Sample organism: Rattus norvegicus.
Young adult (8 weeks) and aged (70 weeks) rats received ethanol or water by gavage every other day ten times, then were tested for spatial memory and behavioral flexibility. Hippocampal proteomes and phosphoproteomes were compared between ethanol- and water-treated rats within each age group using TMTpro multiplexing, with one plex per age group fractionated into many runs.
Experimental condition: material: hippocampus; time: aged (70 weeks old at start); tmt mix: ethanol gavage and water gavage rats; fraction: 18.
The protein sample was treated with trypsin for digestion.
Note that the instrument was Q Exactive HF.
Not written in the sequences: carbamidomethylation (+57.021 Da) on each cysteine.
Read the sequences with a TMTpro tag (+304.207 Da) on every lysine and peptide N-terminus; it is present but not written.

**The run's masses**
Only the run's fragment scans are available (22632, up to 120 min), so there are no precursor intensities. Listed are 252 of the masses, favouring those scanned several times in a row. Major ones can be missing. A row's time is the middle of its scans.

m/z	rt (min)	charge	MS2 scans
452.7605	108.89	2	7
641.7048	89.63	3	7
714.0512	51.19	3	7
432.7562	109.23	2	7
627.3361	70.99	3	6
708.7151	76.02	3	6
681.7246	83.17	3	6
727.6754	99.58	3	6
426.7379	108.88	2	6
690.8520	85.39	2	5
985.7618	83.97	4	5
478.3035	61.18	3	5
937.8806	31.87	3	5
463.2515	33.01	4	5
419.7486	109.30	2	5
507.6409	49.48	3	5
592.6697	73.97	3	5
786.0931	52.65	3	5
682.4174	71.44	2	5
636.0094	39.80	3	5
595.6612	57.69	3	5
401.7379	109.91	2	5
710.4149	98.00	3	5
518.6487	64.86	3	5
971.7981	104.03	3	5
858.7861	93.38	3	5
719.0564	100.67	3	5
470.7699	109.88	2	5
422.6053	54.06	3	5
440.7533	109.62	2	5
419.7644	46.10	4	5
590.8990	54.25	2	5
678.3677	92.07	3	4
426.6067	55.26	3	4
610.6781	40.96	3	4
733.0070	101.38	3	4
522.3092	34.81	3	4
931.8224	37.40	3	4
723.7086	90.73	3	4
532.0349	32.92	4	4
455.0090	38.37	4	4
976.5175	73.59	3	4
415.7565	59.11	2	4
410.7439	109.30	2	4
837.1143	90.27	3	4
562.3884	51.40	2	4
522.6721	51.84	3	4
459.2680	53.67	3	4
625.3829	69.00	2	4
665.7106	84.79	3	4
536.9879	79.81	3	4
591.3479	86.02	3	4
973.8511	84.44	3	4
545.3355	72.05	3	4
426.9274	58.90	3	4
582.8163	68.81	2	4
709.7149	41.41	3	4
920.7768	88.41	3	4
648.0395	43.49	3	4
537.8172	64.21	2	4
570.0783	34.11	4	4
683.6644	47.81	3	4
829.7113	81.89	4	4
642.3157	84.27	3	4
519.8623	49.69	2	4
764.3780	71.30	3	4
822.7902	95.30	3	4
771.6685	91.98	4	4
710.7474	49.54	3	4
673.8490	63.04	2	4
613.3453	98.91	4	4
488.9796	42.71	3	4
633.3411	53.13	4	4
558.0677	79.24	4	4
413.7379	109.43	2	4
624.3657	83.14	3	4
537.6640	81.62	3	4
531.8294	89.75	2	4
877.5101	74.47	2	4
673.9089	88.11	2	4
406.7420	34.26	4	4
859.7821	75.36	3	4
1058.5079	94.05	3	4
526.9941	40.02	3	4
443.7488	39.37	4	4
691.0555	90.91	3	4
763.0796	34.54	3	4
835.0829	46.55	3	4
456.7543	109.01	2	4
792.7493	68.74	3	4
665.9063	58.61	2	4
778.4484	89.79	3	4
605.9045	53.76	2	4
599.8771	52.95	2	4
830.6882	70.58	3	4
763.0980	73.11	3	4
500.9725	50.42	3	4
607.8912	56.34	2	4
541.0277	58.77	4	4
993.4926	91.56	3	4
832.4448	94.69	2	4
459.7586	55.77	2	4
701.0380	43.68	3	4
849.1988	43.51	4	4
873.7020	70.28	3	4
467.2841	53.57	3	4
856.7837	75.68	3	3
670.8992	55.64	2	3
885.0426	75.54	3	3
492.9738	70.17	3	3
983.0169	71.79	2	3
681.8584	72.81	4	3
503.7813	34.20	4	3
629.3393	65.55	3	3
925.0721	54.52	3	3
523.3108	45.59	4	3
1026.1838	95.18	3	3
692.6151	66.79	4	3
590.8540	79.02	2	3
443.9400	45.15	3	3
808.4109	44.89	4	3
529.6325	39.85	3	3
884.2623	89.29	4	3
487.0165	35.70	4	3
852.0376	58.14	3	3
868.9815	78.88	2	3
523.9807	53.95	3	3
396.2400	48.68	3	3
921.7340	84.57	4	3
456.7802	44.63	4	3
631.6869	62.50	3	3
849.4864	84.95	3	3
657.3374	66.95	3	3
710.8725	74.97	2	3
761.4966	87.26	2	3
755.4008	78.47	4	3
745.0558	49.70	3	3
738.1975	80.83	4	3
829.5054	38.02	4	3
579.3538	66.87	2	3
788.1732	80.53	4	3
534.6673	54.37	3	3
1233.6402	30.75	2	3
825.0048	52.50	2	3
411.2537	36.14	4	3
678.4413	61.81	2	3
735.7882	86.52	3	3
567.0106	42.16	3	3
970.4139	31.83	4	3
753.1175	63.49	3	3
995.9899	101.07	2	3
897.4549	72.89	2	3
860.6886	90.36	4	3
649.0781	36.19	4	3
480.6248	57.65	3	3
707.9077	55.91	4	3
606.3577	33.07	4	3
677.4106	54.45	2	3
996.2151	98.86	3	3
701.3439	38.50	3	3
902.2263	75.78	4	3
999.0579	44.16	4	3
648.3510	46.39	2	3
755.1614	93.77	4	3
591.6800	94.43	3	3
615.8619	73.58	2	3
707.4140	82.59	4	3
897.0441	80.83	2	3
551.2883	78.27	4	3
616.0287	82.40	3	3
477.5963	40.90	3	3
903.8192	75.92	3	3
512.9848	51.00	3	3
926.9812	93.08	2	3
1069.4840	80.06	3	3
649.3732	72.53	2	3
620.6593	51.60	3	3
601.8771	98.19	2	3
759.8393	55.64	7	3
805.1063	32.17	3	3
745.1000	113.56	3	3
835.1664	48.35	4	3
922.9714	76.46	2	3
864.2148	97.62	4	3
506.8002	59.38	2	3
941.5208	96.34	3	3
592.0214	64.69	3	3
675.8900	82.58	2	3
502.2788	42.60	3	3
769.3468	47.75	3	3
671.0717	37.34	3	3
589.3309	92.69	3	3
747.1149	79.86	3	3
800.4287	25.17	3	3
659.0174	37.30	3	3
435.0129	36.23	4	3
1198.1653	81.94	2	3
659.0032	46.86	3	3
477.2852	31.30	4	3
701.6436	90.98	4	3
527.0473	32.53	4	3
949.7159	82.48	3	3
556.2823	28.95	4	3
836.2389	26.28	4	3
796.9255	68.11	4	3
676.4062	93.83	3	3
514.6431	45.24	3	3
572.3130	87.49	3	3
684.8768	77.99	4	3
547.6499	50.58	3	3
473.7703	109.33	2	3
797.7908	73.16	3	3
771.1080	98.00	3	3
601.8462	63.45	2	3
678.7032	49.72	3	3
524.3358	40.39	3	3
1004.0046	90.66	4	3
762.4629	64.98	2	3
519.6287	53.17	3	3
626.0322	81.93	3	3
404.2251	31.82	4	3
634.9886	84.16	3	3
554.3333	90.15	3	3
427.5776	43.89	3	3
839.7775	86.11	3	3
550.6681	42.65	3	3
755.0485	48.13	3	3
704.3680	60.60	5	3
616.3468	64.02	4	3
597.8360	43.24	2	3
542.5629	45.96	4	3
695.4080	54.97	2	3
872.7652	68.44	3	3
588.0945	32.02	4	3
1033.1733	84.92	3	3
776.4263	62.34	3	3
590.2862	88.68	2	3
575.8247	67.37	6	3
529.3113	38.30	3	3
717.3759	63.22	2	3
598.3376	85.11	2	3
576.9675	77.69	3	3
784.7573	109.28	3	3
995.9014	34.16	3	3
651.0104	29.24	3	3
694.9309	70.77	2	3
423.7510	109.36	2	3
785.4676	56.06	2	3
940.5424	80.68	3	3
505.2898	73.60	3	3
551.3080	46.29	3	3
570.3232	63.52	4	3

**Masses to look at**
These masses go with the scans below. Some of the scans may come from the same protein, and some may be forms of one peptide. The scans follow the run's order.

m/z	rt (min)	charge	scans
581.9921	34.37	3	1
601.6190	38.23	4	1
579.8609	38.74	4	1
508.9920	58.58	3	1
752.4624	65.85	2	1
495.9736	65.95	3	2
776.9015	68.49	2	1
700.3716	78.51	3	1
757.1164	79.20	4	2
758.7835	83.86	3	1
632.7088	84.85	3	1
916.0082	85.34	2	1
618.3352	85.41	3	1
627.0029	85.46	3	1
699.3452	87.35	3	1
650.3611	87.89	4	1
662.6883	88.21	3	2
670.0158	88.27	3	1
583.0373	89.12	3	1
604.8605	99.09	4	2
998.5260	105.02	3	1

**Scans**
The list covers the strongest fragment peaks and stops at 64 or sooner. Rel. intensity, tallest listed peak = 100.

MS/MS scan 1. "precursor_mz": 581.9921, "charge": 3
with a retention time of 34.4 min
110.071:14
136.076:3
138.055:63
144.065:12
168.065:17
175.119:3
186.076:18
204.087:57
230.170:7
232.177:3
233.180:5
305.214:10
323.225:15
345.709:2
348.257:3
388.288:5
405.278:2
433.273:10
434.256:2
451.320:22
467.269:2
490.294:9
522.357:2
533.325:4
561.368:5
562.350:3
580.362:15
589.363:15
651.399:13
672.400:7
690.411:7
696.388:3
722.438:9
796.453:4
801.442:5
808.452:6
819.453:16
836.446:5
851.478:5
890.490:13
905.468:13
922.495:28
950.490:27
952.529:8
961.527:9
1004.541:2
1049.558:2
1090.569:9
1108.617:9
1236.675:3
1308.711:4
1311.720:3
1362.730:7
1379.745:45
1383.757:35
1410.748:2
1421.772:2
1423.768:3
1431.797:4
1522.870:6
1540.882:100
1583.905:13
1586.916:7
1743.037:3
Possible peptides: {"QGVT(O-HexNAc1)EAAEK": "90%"}
Protein: Beta-synuclein (Sncb, Q63754) (or a close relative)
Peaks accounted for: 138.055 oxonium HexNAc fragment, 144.065 oxonium HexNAc fragment, 168.065 oxonium HexNAc-2H2O, 186.076 oxonium HexNAc-H2O, 204.087 oxonium HexNAc, 305.214 intact tag, 405.278 a1, 433.273 b1, 451.320 y1, 490.294 b2, 561.368 a3, 562.350 y2-H2O, 580.362 y2, 589.363 b3, 651.399 y3, 672.400 b4-H2O, 690.411 b4, 722.438 y4, 801.442 b5-H2O, 819.453 b5, 851.478 y5, 890.490 b6, 952.529 y6, 961.527 b7, 1090.569 b8, 1108.617 y8, 1540.882 Y0

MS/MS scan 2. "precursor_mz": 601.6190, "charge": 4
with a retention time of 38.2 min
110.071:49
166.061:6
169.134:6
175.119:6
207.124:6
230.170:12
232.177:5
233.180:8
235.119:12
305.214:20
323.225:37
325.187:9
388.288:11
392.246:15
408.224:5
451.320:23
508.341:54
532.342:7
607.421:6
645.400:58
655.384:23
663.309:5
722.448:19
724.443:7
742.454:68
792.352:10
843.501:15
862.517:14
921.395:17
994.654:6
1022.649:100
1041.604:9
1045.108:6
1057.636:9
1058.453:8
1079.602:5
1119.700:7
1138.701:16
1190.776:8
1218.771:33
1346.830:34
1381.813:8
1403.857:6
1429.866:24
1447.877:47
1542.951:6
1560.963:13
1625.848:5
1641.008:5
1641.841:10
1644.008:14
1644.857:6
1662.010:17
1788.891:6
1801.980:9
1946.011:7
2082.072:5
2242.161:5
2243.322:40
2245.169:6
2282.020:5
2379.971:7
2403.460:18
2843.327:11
Possible peptides: {"SPTKPVQTITPHGK": "99%"}
Protein: Syntaxin-binding protein 5 (Stxbp5, Q9WU70)
Peaks accounted for: 110.071 immonium H, 207.124 int. PH-CO, 235.119 int. PH, 305.214 intact tag, 325.187 int. PVQ, 392.246 b1, 451.320 y1, 508.341 y2, 645.400 y3, 724.443 b8++, 742.454 y4, 843.501 y5, 994.654 a4, 1022.649 b4, 1057.636 y7, 1119.700 b5, 1190.776 a6, 1218.771 b6, 1346.830 b7, 1381.813 y10, 1429.866 b8-H2O, 1447.877 b8, 1542.951 b9-H2O, 1560.963 b9, 1644.008 b10-H2O, 1662.010 b10, 2403.460 parent

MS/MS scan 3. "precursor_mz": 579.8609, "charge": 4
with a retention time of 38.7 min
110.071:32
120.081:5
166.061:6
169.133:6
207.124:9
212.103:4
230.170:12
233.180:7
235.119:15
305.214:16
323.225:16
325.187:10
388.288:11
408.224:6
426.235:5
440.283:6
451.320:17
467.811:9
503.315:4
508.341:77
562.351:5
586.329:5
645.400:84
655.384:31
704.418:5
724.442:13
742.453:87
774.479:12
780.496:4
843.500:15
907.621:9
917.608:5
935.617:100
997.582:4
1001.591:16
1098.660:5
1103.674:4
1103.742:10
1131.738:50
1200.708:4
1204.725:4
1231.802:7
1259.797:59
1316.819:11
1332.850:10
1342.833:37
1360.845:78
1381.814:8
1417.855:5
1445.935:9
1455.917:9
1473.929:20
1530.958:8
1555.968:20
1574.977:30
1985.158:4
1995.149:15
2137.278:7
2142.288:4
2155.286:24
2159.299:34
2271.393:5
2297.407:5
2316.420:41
Relative to scan 2, this peptide measures about 87.03 Da lighter. Recurring here: scan 2's y1, y2, y3, y4, y5 and y10. Moved by the same mass: scan 2's b4 to 935.617 (b3 here), b6 to 1131.738 (b5 here), b7 to 1259.797 (b6 here), b8 to 1360.845 (b7 here), b9 to 1473.929 (b8 here).
Possible peptides: {"PTKPVQTITPHGK": "99%"}
Protein: Syntaxin-binding protein 5 (Stxbp5, Q9WU70)
Peaks accounted for: 110.071 immonium H, 207.124 int. PH-CO, 235.119 int. PH, 305.214 intact tag, 325.187 int. PVQ, 426.235 int. PVQT, 451.320 y1, 503.315 b2, 508.341 y2, 645.400 y3, 724.442 y4-H2O, 742.453 y4, 843.500 y5, 907.621 a3, 917.608 b3-H2O, 935.617 b3, 1103.742 a5, 1131.738 b5, 1231.802 a6, 1259.797 b6, 1332.850 a7, 1342.833 b7-H2O, 1360.845 b7, 1381.814 y10, 1445.935 a8, 1455.917 b8-H2O, 1473.929 b8, 1574.977 b9, 2316.420 parent

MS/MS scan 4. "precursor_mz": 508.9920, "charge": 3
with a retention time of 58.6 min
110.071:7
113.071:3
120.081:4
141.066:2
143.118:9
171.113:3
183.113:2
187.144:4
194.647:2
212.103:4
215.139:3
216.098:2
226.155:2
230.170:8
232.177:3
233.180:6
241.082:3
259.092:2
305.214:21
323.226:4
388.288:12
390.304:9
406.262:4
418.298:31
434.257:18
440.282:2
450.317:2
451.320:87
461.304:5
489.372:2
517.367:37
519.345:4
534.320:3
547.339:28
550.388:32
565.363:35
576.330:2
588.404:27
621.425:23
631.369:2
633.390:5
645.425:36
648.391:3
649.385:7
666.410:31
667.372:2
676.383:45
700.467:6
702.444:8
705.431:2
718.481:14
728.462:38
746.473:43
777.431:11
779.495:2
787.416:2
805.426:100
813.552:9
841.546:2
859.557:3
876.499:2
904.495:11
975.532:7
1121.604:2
Possible peptides: {"IVAGTLTNK": "99%"}
Protein: NADH dehydrogenase [ubiquinone] iron-sulfur protein 7, mitochondrial (Ndufs7, F7ELE5)
Peaks accounted for: 143.118 int. VA-CO, 171.113 int. VA, 187.144 int. TL-CO, 215.139 int. TL, 216.098 int. TN, 305.214 intact tag, 390.304 a1, 418.298 b1, 451.320 y1, 489.372 a2, 517.367 b2, 565.363 y2, 588.404 b3, 645.425 b4, 649.385 y3-NH3, 666.410 y3, 718.481 a5, 728.462 b5-H2O, 746.473 b5, 779.495 y4, 841.546 b6-H2O, 859.557 b6

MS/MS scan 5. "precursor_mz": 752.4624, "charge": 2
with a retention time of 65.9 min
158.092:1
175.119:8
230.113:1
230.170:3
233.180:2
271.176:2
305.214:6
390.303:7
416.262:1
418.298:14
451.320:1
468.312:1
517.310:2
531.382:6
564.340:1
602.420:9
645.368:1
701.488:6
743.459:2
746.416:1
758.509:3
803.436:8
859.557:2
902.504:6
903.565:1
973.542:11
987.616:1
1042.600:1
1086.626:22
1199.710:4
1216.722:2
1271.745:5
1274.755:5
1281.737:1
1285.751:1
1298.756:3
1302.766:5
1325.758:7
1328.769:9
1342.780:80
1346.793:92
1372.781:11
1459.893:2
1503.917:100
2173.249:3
Possible peptides: {"ILAVGTQTGALR": "99%"}
Protein: Syntaxin-binding protein 5 (Stxbp5, Q9WU70)
Peaks accounted for: 158.092 y1-NH3, 175.119 y1, 230.113 int. TGA, 271.176 y2-NH3, 305.214 intact tag, 390.303 a1, 416.262 y4, 418.298 b1, 517.310 y5, 531.382 b2, 602.420 b3, 645.368 y6, 701.488 b4, 743.459 parent-H2O++, 746.416 y7, 758.509 b5, 803.436 y8, 859.557 b6, 902.504 y9, 973.542 y10, 987.616 b7, 1086.626 y11, 1216.722 b10, 1503.917 parent

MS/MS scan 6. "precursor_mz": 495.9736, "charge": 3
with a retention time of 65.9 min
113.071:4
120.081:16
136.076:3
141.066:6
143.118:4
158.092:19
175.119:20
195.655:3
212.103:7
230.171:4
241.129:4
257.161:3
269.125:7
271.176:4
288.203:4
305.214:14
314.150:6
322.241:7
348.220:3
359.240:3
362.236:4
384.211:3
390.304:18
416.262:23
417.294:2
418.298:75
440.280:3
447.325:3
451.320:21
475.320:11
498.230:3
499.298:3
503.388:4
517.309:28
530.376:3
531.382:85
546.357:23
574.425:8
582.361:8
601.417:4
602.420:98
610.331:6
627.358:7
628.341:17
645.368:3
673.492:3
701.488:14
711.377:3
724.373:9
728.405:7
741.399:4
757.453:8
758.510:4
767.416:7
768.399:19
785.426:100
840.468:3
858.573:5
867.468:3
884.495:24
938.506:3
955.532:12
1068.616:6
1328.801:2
Relative to scan 5, this peptide measures about 18.01 Da lighter. The peaks in common include scan 5's b2, b3, b4, b5, y1, y4, y5 and y6. Shifted by that mass: scan 5's y7 to 728.405, y8 to 785.426, y9 to 884.495, y10 to 955.532, y11 to 1068.616.
Possible peptides: {"ILAVGT(-h2o)QTGALR": "90%"}
Protein: Syntaxin-binding protein 5 (Stxbp5, Q9WU70)
Peaks accounted for: 113.071 int. GT(-h2o)-CO, 141.066 int. GT(-h2o), 158.092 y1-NH3, 175.119 y1, 212.103 int. T(-h2o)Q, 269.125 int. GT(-h2o)Q, 271.176 y2-NH3, 288.203 y2, 305.214 intact tag, 359.240 y3, 384.211 y8-H2O++, 390.304 a1, 416.262 y4, 418.298 b1, 499.298 y5-H2O, 503.388 a2, 517.309 y5, 531.382 b2, 574.425 a3, 602.420 b3, 627.358 y6-H2O, 628.341 y6-NH3, 645.368 y6, 673.492 a4, 701.488 b4, 711.377 y7-NH3, 728.405 y7, 758.510 b5, 767.416 y8-H2O, 768.399 y8-NH3, 785.426 y8, 867.468 y9-NH3, 884.495 y9, 938.506 y10-NH3, 955.532 y10, 1068.616 y11

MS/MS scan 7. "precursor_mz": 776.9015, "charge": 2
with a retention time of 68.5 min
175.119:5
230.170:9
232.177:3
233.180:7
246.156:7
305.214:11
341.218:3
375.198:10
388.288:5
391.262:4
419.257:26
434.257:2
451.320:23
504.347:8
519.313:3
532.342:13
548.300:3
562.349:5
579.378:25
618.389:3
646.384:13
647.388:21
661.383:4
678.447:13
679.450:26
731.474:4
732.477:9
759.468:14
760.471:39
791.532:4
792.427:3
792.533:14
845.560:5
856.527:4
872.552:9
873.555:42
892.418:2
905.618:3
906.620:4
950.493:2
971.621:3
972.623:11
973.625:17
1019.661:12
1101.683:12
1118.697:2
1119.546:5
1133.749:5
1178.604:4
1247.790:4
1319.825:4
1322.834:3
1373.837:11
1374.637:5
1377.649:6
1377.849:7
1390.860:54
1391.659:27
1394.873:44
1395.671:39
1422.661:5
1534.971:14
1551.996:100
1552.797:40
Possible peptides: {"ENLMSALDEAR": "90%"}
Protein: Trifunctional purine biosynthetic protein adenosine-3 (Gart, A6JLG8)
Peaks accounted for: 175.119 y1, 246.156 y2, 305.214 intact tag, 375.198 y3, 434.257 b1, 548.300 b2, 661.383 b3, 792.427 b4, 892.418 y8, 950.493 b6, 1119.546 y10, 1178.604 b8, 1552.797 parent
Further peaks fit a co-eluting peptide: NINLIVQK [z=2] - 451.320 y1, 532.342 b2, 579.378 y2, 646.384 b3, 678.447 y3, 759.468 b4, 791.532 y4, 872.552 b5, 971.621 b6

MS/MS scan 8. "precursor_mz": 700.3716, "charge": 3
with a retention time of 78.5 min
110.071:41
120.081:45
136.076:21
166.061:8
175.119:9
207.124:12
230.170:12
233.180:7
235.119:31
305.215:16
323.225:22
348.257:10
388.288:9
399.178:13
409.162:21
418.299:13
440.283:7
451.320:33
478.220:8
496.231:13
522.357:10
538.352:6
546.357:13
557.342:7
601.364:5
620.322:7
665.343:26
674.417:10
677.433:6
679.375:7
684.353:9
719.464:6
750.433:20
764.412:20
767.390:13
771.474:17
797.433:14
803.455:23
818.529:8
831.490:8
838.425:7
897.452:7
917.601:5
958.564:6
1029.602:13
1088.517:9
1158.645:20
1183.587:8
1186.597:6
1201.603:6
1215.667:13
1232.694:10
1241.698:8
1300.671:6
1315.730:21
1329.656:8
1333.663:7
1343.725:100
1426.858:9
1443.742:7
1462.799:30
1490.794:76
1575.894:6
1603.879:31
Possible peptides: {"DEAFAM(ox)QDVPLSSIVR picked at isotope +1": "50%"}
Protein: Large ribosomal subunit protein uL11m (Mrpl11, Q5XIE3), if the peptide is right
Peaks accounted for: 120.081 immonium F, 175.119 y1, 305.215 intact tag, 620.322 b3, 674.417 y6, 767.390 b4, 771.474 y7, 838.425 b5

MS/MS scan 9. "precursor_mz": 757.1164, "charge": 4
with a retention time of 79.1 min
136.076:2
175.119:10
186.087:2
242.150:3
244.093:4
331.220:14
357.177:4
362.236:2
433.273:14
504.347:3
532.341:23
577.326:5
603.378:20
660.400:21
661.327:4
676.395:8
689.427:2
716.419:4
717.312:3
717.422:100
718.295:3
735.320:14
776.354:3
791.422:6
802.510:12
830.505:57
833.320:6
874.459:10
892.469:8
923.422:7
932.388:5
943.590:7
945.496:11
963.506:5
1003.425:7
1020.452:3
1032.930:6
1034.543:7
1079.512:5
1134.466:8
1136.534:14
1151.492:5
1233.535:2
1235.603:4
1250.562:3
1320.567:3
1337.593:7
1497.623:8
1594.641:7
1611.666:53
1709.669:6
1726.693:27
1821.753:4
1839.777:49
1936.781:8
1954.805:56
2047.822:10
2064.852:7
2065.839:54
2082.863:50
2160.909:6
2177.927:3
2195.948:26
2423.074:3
Possible peptides: {"GAVAGGLIQDLDNCSVMAVDCEDRR": "99%"}
Protein: DCC-interacting protein 13-beta (Appl2, B4F779)
Peaks accounted for: 175.119 y1, 186.087 int. AGG, 242.150 int. IQ, 244.093 int. QD, 331.220 y2, 357.177 int. IQD, 362.236 b1, 433.273 b2, 504.347 a3, 532.341 b3, 603.378 b4, 660.400 b5, 689.427 a6, 717.312 y5-H2O, 717.422 b6, 718.295 y5-NH3, 735.320 y5, 802.510 a7, 830.505 b7, 833.320 y6-NH3, 932.388 y7-NH3, 943.590 b8, 1003.425 y8-NH3, 1020.452 y8, 1032.930 y17-H2O++, 1134.466 y9-NH3, 1151.492 y9, 1233.535 y10-NH3, 1250.562 y10, 1320.567 y11-NH3, 1337.593 y11, 1497.623 y12, 1594.641 y13-NH3, 1611.666 y13, 1709.669 y14-NH3, 1726.693 y14, 1821.753 y15-H2O, 1839.777 y15, 1936.781 y16-H2O, 1954.805 y16, 2064.852 y17-H2O, 2065.839 y17-NH3, 2082.863 y17, 2177.927 y18-H2O, 2195.948 y18, 2423.074 y21

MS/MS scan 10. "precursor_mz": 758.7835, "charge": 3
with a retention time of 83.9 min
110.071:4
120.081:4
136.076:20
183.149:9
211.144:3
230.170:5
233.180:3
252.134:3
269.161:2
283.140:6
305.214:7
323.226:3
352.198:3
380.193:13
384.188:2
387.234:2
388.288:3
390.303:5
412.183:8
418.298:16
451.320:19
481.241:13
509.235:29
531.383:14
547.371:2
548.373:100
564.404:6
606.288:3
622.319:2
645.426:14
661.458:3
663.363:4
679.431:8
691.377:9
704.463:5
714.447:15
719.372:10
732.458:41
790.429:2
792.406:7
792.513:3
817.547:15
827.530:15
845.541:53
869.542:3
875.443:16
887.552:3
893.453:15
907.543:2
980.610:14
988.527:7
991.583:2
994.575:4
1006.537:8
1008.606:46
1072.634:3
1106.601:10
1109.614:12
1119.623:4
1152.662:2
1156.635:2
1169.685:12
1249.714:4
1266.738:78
Possible peptides: {"LINSLYPPGQEPIPK": "99%"}
Protein: Transgelin-3 (Tagln3, P37805)
Peaks accounted for: 136.076 immonium Y, 183.149 int. PI-CO, 211.144 int. PI, 252.134 int. PPG, 283.140 int. PGQ, 305.214 intact tag, 380.193 int. PPGQ, 390.303 a1, 412.183 int. PGQE, 418.298 b1, 451.320 y1, 509.235 int. PPGQE, 531.383 b2, 548.373 y2, 606.288 int. PPGQEP, 622.319 int. PGQEPI, 645.426 b3, 661.458 y3, 704.463 a4, 714.447 b4-H2O, 732.458 b4, 817.547 a5, 827.530 b5-H2O, 845.541 b5, 869.542 y5-H2O, 887.552 y5, 980.610 a6, 991.583 b6-NH3, 1008.606 b6, 1072.634 y7, 1152.662 y8-NH3, 1169.685 y8, 1249.714 y9-NH3, 1266.738 y9
Further peaks fit a co-eluting peptide: AGTEETILYSDIDLK [z=3] - 564.404 y2, 663.363 b4, 679.431 y3, 792.406 b5, 792.513 y4, 893.453 b6, 907.543 y5, 994.575 y6, 1006.537 b7, 1119.623 b8

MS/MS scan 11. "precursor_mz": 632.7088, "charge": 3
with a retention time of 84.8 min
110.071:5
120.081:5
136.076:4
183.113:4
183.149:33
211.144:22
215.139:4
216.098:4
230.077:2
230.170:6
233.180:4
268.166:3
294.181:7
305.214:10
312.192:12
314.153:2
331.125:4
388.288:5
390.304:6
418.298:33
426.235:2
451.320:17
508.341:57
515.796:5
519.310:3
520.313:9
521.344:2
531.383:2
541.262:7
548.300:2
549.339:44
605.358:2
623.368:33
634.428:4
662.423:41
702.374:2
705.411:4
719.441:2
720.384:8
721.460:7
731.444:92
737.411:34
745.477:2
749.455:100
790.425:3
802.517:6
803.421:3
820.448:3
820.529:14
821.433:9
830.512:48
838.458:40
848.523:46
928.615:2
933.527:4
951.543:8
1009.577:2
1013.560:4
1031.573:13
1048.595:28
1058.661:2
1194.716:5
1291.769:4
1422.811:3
Possible peptides: {"LMLSVPLTNDGK": "99%"}
Protein: DCC-interacting protein 13-beta (Appl2, B4F779)
Peaks accounted for: 183.149 int. PL-CO, 211.144 int. PL, 215.139 int. LT, 216.098 int. TN, 230.077 int. ND, 294.181 int. PLT-H2O, 305.214 intact tag, 312.192 int. PLT, 331.125 int. TND, 390.304 a1, 418.298 b1, 426.235 int. PLTN, 451.320 y1, 508.341 y2, 515.796 y7-H2O++, 521.344 a2, 541.262 int. PLTND, 549.339 b2, 605.358 y3-H2O, 623.368 y3, 634.428 a3, 662.423 b3, 720.384 y4-NH3, 721.460 a4, 731.444 b4-H2O, 737.411 y4, 749.455 b4, 820.448 y5-H2O, 820.529 a5, 821.433 y5-NH3, 830.512 b5-H2O, 838.458 y5, 848.523 b5, 933.527 y6-H2O, 951.543 y6, 1031.573 y7-NH3, 1048.595 y7, 1058.661 b7

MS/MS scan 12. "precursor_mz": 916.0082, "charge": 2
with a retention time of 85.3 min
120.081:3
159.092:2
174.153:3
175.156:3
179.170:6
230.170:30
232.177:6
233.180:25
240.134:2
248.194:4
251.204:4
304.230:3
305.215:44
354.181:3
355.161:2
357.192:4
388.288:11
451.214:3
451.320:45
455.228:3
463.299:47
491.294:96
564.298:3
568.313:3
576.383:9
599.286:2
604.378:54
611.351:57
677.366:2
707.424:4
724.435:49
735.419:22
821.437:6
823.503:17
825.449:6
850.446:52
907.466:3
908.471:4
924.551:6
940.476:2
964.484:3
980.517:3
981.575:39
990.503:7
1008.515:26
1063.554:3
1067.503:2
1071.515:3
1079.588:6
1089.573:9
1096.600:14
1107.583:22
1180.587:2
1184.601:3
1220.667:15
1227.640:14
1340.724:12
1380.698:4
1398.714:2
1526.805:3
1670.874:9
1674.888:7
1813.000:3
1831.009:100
Possible peptides: {"WLMDGTVLCK": "99%"}
Protein: Transgelin-3 (Tagln3, P37805)
Peaks accounted for: 159.092 immonium W, 305.215 intact tag, 451.320 y1, 463.299 a1, 491.294 b1, 576.383 a2, 604.378 b2, 611.351 y2, 707.424 a3, 724.435 y3, 735.419 b3, 823.503 y4, 850.446 b4, 907.466 b5, 924.551 y5, 980.517 a6, 981.575 y6, 990.503 b6-H2O, 1008.515 b6, 1079.588 a7, 1089.573 b7-H2O, 1096.600 y7, 1107.583 b7, 1220.667 b8, 1227.640 y8, 1340.724 y9, 1380.698 b9, 1831.009 parent

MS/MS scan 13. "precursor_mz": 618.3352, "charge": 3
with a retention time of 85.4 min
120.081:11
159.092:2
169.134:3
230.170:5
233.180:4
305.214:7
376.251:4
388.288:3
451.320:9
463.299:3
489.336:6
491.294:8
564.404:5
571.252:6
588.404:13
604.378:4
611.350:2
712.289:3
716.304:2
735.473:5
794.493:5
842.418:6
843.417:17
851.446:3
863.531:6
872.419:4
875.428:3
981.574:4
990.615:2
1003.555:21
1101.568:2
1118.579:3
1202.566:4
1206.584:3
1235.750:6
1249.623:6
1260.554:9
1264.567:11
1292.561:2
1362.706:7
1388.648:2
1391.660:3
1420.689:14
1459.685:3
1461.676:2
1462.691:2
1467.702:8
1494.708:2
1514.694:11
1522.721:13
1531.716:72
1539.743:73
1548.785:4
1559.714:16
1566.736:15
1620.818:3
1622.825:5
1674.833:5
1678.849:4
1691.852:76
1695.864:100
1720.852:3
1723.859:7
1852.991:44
Possible peptides: {"WLMDGTVLCK with a sodium ion in place of a proton (+21.982 Da) (unlocalised)": "40%"}
Protein: Transgelin-3 (Tagln3, P37805), if the peptide is right
Peaks accounted for: 159.092 immonium W, 305.214 intact tag, 451.320 y1, 463.299 a1, 491.294 b1, 604.378 b2, 611.350 y2, 872.419 b4, 981.574 y6, 1118.579 y7, 1249.623 y8, 1362.706 y9, 1852.991 parent

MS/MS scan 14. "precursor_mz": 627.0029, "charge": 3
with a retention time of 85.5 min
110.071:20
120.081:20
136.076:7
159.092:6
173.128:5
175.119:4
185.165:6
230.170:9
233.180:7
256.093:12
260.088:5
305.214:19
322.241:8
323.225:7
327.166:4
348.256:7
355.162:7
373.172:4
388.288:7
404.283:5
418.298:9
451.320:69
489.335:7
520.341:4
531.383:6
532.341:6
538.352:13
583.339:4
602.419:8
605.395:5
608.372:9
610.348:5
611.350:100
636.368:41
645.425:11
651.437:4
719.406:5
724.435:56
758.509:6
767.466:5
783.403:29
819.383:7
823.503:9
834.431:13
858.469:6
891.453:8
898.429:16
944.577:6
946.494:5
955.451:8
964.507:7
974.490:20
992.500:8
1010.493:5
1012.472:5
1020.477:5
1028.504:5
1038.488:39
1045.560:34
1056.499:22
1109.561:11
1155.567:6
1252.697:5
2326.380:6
Relative to scan 12, this peptide measures about 47.99 Da heavier. Shared peaks include scan 12's y1, y2, y3 and y4. Shifted by that mass: that scan's b3 to 783.403, b4 to 898.429, b5 to 955.451, b6 to 1056.499, b7 to 1155.567.
Possible peptides: {"W(diox)LM(ox)DGTVLCK": "85%"}
Protein: Transgelin-3 (Tagln3, P37805)
Peaks accounted for: 159.092 immonium W, 305.214 intact tag, 373.172 int. DGTV, 451.320 y1, 608.372 a2, 611.350 y2, 636.368 b2, 719.406 b3-CH4SO, 724.435 y3, 783.403 b3, 823.503 y4, 834.431 b4-CH4SO, 891.453 b5-CH4SO, 898.429 b4, 955.451 b5, 992.500 b6-CH4SO, 1028.504 a6, 1038.488 b6-H2O, 1056.499 b6, 1155.567 b7

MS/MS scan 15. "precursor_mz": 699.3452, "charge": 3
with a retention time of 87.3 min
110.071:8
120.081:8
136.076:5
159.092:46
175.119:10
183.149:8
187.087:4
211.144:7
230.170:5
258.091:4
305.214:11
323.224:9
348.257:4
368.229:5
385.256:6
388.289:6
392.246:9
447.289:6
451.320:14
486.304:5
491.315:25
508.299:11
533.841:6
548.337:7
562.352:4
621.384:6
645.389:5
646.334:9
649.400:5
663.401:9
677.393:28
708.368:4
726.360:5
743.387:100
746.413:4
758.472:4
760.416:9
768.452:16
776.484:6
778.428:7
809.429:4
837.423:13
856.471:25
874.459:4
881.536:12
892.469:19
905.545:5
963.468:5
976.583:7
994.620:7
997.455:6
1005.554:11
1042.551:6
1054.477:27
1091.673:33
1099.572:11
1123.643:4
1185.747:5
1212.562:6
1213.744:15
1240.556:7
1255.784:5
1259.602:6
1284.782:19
Possible peptides: {"SVWCCGWLPCTPLR": "99%"}
Protein: Ankyrin repeat and SOCS box protein 1 (Asb1, A0A8I5ZYZ6)
Peaks accounted for: 159.092 immonium W, 175.119 y1, 183.149 int. LP-CO, 211.144 int. LP, 258.091 int. PC, 305.214 intact tag, 368.229 y3-NH3, 385.256 y3, 392.246 b1, 486.304 y4, 491.315 b2, 646.334 y5, 649.400 a3, 677.393 b3, 726.360 y6-NH3, 743.387 y6, 809.429 a4, 837.423 b4, 856.471 y7, 997.455 b5, 1042.551 y8, 1054.477 b6, 1099.572 y9, 1212.562 a7, 1240.556 b7, 1259.602 y10

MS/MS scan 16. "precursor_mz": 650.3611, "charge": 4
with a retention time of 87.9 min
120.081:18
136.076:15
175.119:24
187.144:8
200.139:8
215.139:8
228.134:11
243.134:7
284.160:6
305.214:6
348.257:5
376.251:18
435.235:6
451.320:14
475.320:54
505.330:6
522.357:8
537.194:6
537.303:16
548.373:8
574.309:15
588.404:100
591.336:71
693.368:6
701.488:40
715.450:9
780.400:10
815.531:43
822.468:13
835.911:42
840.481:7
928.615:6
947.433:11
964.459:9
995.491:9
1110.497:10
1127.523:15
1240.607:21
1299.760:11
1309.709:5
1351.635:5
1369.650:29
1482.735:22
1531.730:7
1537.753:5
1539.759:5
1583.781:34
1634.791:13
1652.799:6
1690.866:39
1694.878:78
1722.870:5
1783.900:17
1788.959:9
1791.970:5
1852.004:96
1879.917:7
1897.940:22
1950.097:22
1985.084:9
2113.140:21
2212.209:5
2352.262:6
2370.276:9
Possible peptides: {"AVLLNLSTIELYGSNDPYRR": "99%"}
Protein: Syntaxin-binding protein 5 (Stxbp5, Q9WU70)
Peaks accounted for: 136.076 immonium Y, 175.119 y1, 187.144 int. TI-CO, 200.139 int. LN-CO, 215.139 int. TI, 228.134 int. LN, 243.134 int. IE, 305.214 intact tag, 348.257 a1, 376.251 b1, 475.320 b2, 574.309 y4-NH3, 588.404 b3, 591.336 y4, 701.488 b4, 815.531 b5, 835.911 y14++, 928.615 b6, 947.433 y8-NH3, 964.459 y8, 1110.497 y9-NH3, 1127.523 y9, 1240.607 y10, 1351.635 y11-H2O, 1369.650 y11, 1482.735 y12, 1583.781 y13, 1652.799 y14-H2O, 1783.900 y15, 1879.917 y16-H2O, 1897.940 y16
Further peaks fit a co-eluting peptide: LSFTSVGSITSGYSQSSQVFGR [z=4] - 505.330 b2, 693.368 y6, 780.400 y7, 840.481 b5, 995.491 y9

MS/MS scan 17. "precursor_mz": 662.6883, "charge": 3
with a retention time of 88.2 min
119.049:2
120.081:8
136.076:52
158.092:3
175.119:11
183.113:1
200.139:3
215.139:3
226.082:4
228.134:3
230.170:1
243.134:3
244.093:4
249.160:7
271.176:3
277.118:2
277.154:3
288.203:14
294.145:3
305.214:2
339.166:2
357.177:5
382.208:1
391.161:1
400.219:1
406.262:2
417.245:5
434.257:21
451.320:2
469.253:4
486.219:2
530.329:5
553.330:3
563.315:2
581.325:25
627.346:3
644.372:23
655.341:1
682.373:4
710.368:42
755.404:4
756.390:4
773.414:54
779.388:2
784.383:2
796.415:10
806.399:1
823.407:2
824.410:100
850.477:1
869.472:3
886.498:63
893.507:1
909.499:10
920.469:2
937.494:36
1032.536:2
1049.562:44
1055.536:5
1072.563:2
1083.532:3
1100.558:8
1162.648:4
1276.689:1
Possible peptides: {"EFENLYIENLELR": "99%"}
Protein: WD repeat-containing protein 37 (Wdr37, A0ABK0LE87)
Peaks accounted for: 120.081 immonium F, 136.076 immonium Y, 158.092 y1-NH3, 175.119 y1, 200.139 int. NL-CO, 215.139 int. IE-CO, 226.082 int. EN-H2O, 228.134 int. NL, 243.134 int. IE, 244.093 int. EN, 249.160 int. LY-CO, 271.176 y2-NH3, 277.118 int. FE, 277.154 int. LY, 288.203 y2, 305.214 intact tag, 339.166 int. ENL-H2O, 357.177 int. ENL, 391.161 int. FEN, 400.219 y3-NH3, 406.262 a1, 417.245 y3, 434.257 b1, 486.219 int. ENLE, 530.329 y4, 553.330 a2, 563.315 b2-H2O, 581.325 b2, 627.346 y5-NH3, 644.372 y5, 682.373 a3, 710.368 b3, 755.404 y6-H2O, 756.390 y6-NH3, 773.414 y6, 796.415 a4, 806.399 b4-H2O, 824.410 b4, 869.472 y7-NH3, 886.498 y7, 909.499 a5, 920.469 b5-NH3, 937.494 b5, 1032.536 y8-NH3, 1049.562 y8, 1072.563 a6, 1083.532 b6-NH3, 1100.558 b6, 1162.648 y9, 1276.689 y10

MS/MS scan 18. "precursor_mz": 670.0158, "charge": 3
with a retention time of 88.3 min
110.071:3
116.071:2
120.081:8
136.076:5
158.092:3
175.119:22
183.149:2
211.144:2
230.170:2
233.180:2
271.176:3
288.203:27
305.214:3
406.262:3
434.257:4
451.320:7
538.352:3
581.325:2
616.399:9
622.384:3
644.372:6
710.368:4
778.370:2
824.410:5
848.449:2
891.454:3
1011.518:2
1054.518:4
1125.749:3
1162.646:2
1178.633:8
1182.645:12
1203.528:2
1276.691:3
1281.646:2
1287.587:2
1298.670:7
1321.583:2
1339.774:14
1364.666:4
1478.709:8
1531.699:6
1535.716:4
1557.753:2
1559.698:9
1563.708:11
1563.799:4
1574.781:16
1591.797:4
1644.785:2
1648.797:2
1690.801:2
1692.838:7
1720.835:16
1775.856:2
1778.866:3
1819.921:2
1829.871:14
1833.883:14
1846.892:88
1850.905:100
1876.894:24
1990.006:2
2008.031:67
Compared with scan 17, the neutral mass is about 21.98 Da heavier. Shared peaks include that scan's b1, b2, y1, y2, y5, y9 and y10.
Possible peptides: {"EFENLYIENLELR plus a sodium ion in place of a proton (+21.982 Da), site not determined": "90%"}
Protein: WD repeat-containing protein 37 (Wdr37, A0ABK0LE87)
Peaks accounted for: 120.081 immonium F, 136.076 immonium Y, 158.092 y1-NH3, 175.119 y1, 271.176 y2-NH3, 288.203 y2, 305.214 intact tag, 406.262 a1, 434.257 b1, 581.325 b2, 644.372 y5, 1162.646 y9, 1276.691 y10, 1364.666 b8, 1478.709 b9, 1557.753 y12-NH3, 1563.799 a10, 1574.781 y12, 1591.797 b10, 1692.838 a11, 1720.835 b11, 2008.031 parent

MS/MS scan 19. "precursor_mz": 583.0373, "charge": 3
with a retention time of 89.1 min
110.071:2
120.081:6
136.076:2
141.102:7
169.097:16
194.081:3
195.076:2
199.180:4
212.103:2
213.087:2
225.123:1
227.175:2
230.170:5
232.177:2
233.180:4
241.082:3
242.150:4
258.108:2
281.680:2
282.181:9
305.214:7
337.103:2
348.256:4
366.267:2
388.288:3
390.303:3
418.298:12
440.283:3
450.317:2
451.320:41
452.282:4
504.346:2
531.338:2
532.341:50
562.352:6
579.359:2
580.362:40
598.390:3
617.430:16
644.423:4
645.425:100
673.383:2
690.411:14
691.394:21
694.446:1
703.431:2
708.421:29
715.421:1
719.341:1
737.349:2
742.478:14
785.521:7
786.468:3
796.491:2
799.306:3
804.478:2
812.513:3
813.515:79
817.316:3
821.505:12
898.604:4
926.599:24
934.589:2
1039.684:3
Possible peptides: {"INIPALLQEK": "99%"}
Protein: WD repeat-containing protein 37 (Wdr37, A0ABK0LE87)
Peaks accounted for: 141.102 int. PA-CO, 169.097 int. PA, 199.180 int. LL-CO, 227.175 int. LL, 242.150 int. LQ, 258.108 int. QE, 281.680 y2-H2O++, 282.181 int. IPA, 305.214 intact tag, 390.303 a1, 418.298 b1, 451.320 y1, 504.346 a2, 532.341 b2, 562.352 y2-H2O, 580.362 y2, 617.430 a3, 645.425 b3, 690.411 y3-H2O, 691.394 y3-NH3, 708.421 y3, 742.478 b4, 785.521 a5, 796.491 b5-NH3, 804.478 y4-NH3, 813.515 b5, 821.505 y4, 898.604 a6, 926.599 b6, 934.589 y5, 1039.684 b7

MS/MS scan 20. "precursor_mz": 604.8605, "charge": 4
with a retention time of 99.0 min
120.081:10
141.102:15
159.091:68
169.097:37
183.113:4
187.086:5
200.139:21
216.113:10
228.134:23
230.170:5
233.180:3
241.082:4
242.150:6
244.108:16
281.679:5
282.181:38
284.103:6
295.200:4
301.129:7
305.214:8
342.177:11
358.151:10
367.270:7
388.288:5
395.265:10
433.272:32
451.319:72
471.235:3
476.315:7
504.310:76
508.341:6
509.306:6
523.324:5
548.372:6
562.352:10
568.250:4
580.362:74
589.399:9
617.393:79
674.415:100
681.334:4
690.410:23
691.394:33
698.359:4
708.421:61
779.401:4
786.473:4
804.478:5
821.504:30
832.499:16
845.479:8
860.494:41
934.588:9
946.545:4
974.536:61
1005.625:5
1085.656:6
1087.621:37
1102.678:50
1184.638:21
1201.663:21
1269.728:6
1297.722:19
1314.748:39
Compared with scan 19, this peptide measures about 669.32 Da heavier. The peaks in common include scan 19's y1, y2, y3, y4 and y5. Shifted by that mass: that scan's b1 to 1087.621 (b7 here), b2 to 1201.663 (b8 here), b3 to 1314.748 (b9 here).
Possible peptides: {"QAIGWNINIPALLQEK": "99%"}
Protein: WD repeat-containing protein 37 (Wdr37, A0ABK0LE87)
Peaks accounted for: 141.102 int. PA-CO, 159.091 immonium W, 169.097 int. PA, 200.139 int. NI-CO, 216.113 int. GW-CO, 228.134 int. NI, 242.150 int. LQ, 244.108 int. GW, 281.679 y2-H2O++, 282.181 int. IPA, 301.129 int. WN, 305.214 intact tag, 342.177 int. NIN, 358.151 int. GWN, 395.265 int. IPAL, 433.272 b1, 451.319 y1, 471.235 int. IGWN, 476.315 a2, 504.310 b2, 523.324 int. PALLQ, 562.352 y2-H2O, 580.362 y2, 589.399 a3, 617.393 b3, 674.415 b4, 690.410 y3-H2O, 691.394 y3-NH3, 708.421 y3, 804.478 y4-NH3, 821.504 y4, 832.499 a5, 860.494 b5, 934.588 y5, 946.545 a6, 974.536 b6, 1005.625 y6, 1085.656 y7-NH3, 1087.621 b7, 1102.678 y7, 1184.638 b8-NH3, 1201.663 b8, 1297.722 b9-NH3, 1314.748 b9

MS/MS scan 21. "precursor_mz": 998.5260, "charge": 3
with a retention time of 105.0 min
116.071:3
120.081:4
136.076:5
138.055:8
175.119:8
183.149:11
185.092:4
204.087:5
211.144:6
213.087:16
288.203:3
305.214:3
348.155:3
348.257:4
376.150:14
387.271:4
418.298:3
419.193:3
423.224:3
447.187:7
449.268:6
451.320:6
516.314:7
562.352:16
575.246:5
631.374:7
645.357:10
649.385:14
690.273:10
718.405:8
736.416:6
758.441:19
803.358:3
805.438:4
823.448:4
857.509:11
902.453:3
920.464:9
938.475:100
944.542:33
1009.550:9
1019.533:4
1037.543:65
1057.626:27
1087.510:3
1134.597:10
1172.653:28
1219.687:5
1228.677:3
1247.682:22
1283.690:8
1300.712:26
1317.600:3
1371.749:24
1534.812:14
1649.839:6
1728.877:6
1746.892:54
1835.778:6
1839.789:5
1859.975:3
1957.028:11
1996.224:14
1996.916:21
Possible peptides: {"GSLSSSDVPLPDYAQDLSVIEEVIR": "99%"}
Protein: Dymeclin (Dym, B4F766)
Peaks accounted for: 136.076 immonium Y, 175.119 y1, 183.149 int. PL-CO, 185.092 int. PD-CO, 211.144 int. PL, 213.087 int. PD, 288.203 y2, 305.214 intact tag, 376.150 int. PDY, 387.271 y3, 423.224 int. PLPD, 447.187 int. PDYA, 449.268 b2, 516.314 y4, 562.352 b3, 575.246 int. PDYAQ, 631.374 b4-H2O, 645.357 y5, 649.385 b4, 690.273 int. PDYAQD, 718.405 b5-H2O, 736.416 b5, 758.441 y6, 805.438 b6-H2O, 823.448 b6, 857.509 y7, 920.464 b7-H2O, 938.475 b7, 944.542 y8, 1009.550 a8, 1019.533 b8-H2O, 1037.543 b8, 1057.626 y9, 1134.597 b9, 1172.653 y10, 1219.687 a10, 1247.682 b10, 1283.690 y11-NH3, 1300.712 y11, 1371.749 y12, 1534.812 y13, 1649.839 y14, 1728.877 y15-H2O, 1746.892 y15, 1859.975 y16, 1957.028 y17

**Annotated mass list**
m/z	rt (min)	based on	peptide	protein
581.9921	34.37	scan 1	QGVT(O-HexNAc1)EAAEK	Sncb (or a close relative)
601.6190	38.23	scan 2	SPTKPVQTITPHGK	Stxbp5
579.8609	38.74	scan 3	PTKPVQTITPHGK	Stxbp5
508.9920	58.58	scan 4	IVAGTLTNK	Ndufs7
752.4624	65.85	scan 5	ILAVGTQTGALR	Stxbp5
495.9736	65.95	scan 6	ILAVGT(-h2o)QTGALR	Stxbp5
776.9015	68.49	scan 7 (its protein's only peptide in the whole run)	ENLMSALDEAR	Gart (rests on one peptide)
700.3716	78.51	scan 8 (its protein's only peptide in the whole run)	DEAFAM(ox)QDVPLSSIVR picked at isotope +1 (uncertain)	Mrpl11, if the peptide is right (rests on one peptide)
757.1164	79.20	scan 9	GAVAGGLIQDLDNCSVMAVDCEDRR	Appl2
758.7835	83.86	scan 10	LINSLYPPGQEPIPK	Tagln3
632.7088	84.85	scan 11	LMLSVPLTNDGK	Appl2
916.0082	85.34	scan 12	WLMDGTVLCK	Tagln3
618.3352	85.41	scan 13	WLMDGTVLCK with a sodium ion in place of a proton (+21.982 Da) (unlocalised) (only a guess)	Tagln3, if the peptide is right
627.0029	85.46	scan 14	W(diox)LM(ox)DGTVLCK	Tagln3
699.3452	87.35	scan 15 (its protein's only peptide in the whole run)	SVWCCGWLPCTPLR	Asb1 (rests on one peptide)
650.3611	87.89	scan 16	AVLLNLSTIELYGSNDPYRR	Stxbp5
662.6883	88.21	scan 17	EFENLYIENLELR	Wdr37
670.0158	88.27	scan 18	EFENLYIENLELR, carrying a sodium ion in place of a proton (+21.982 Da) at an undetermined site	Wdr37
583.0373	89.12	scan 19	INIPALLQEK	Wdr37
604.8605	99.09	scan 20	QAIGWNINIPALLQEK	Wdr37
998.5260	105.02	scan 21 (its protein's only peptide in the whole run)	GSLSSSDVPLPDYAQDLSVIEEVIR	Dym (rests on one peptide)

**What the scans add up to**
- Scans 2, 3, 5, 6 and 16: 4 peptides of Syntaxin-binding protein 5 (Stxbp5, Q9WU70). These scans cover residues 72-83, 269-282 and 662-681 of its 1152 residues.
- Scans 9 and 11: 2 peptides of DCC-interacting protein 13-beta (Appl2, B4F779). These scans cover residues 315-339 and 626-637 of its 662 residues.
- Scans 10, 12 and 14: 2 peptides of Transgelin-3 (Tagln3, P37805). These scans cover residues 55-79 of its 199 residues. Scan 13 may belong here too.
- Scans 17, 18, 19 and 20: 3 peptides of WD repeat-containing protein 37 (Wdr37, A0ABK0LE87). These scans cover residues 68-80 and 481-496 of its 496 residues.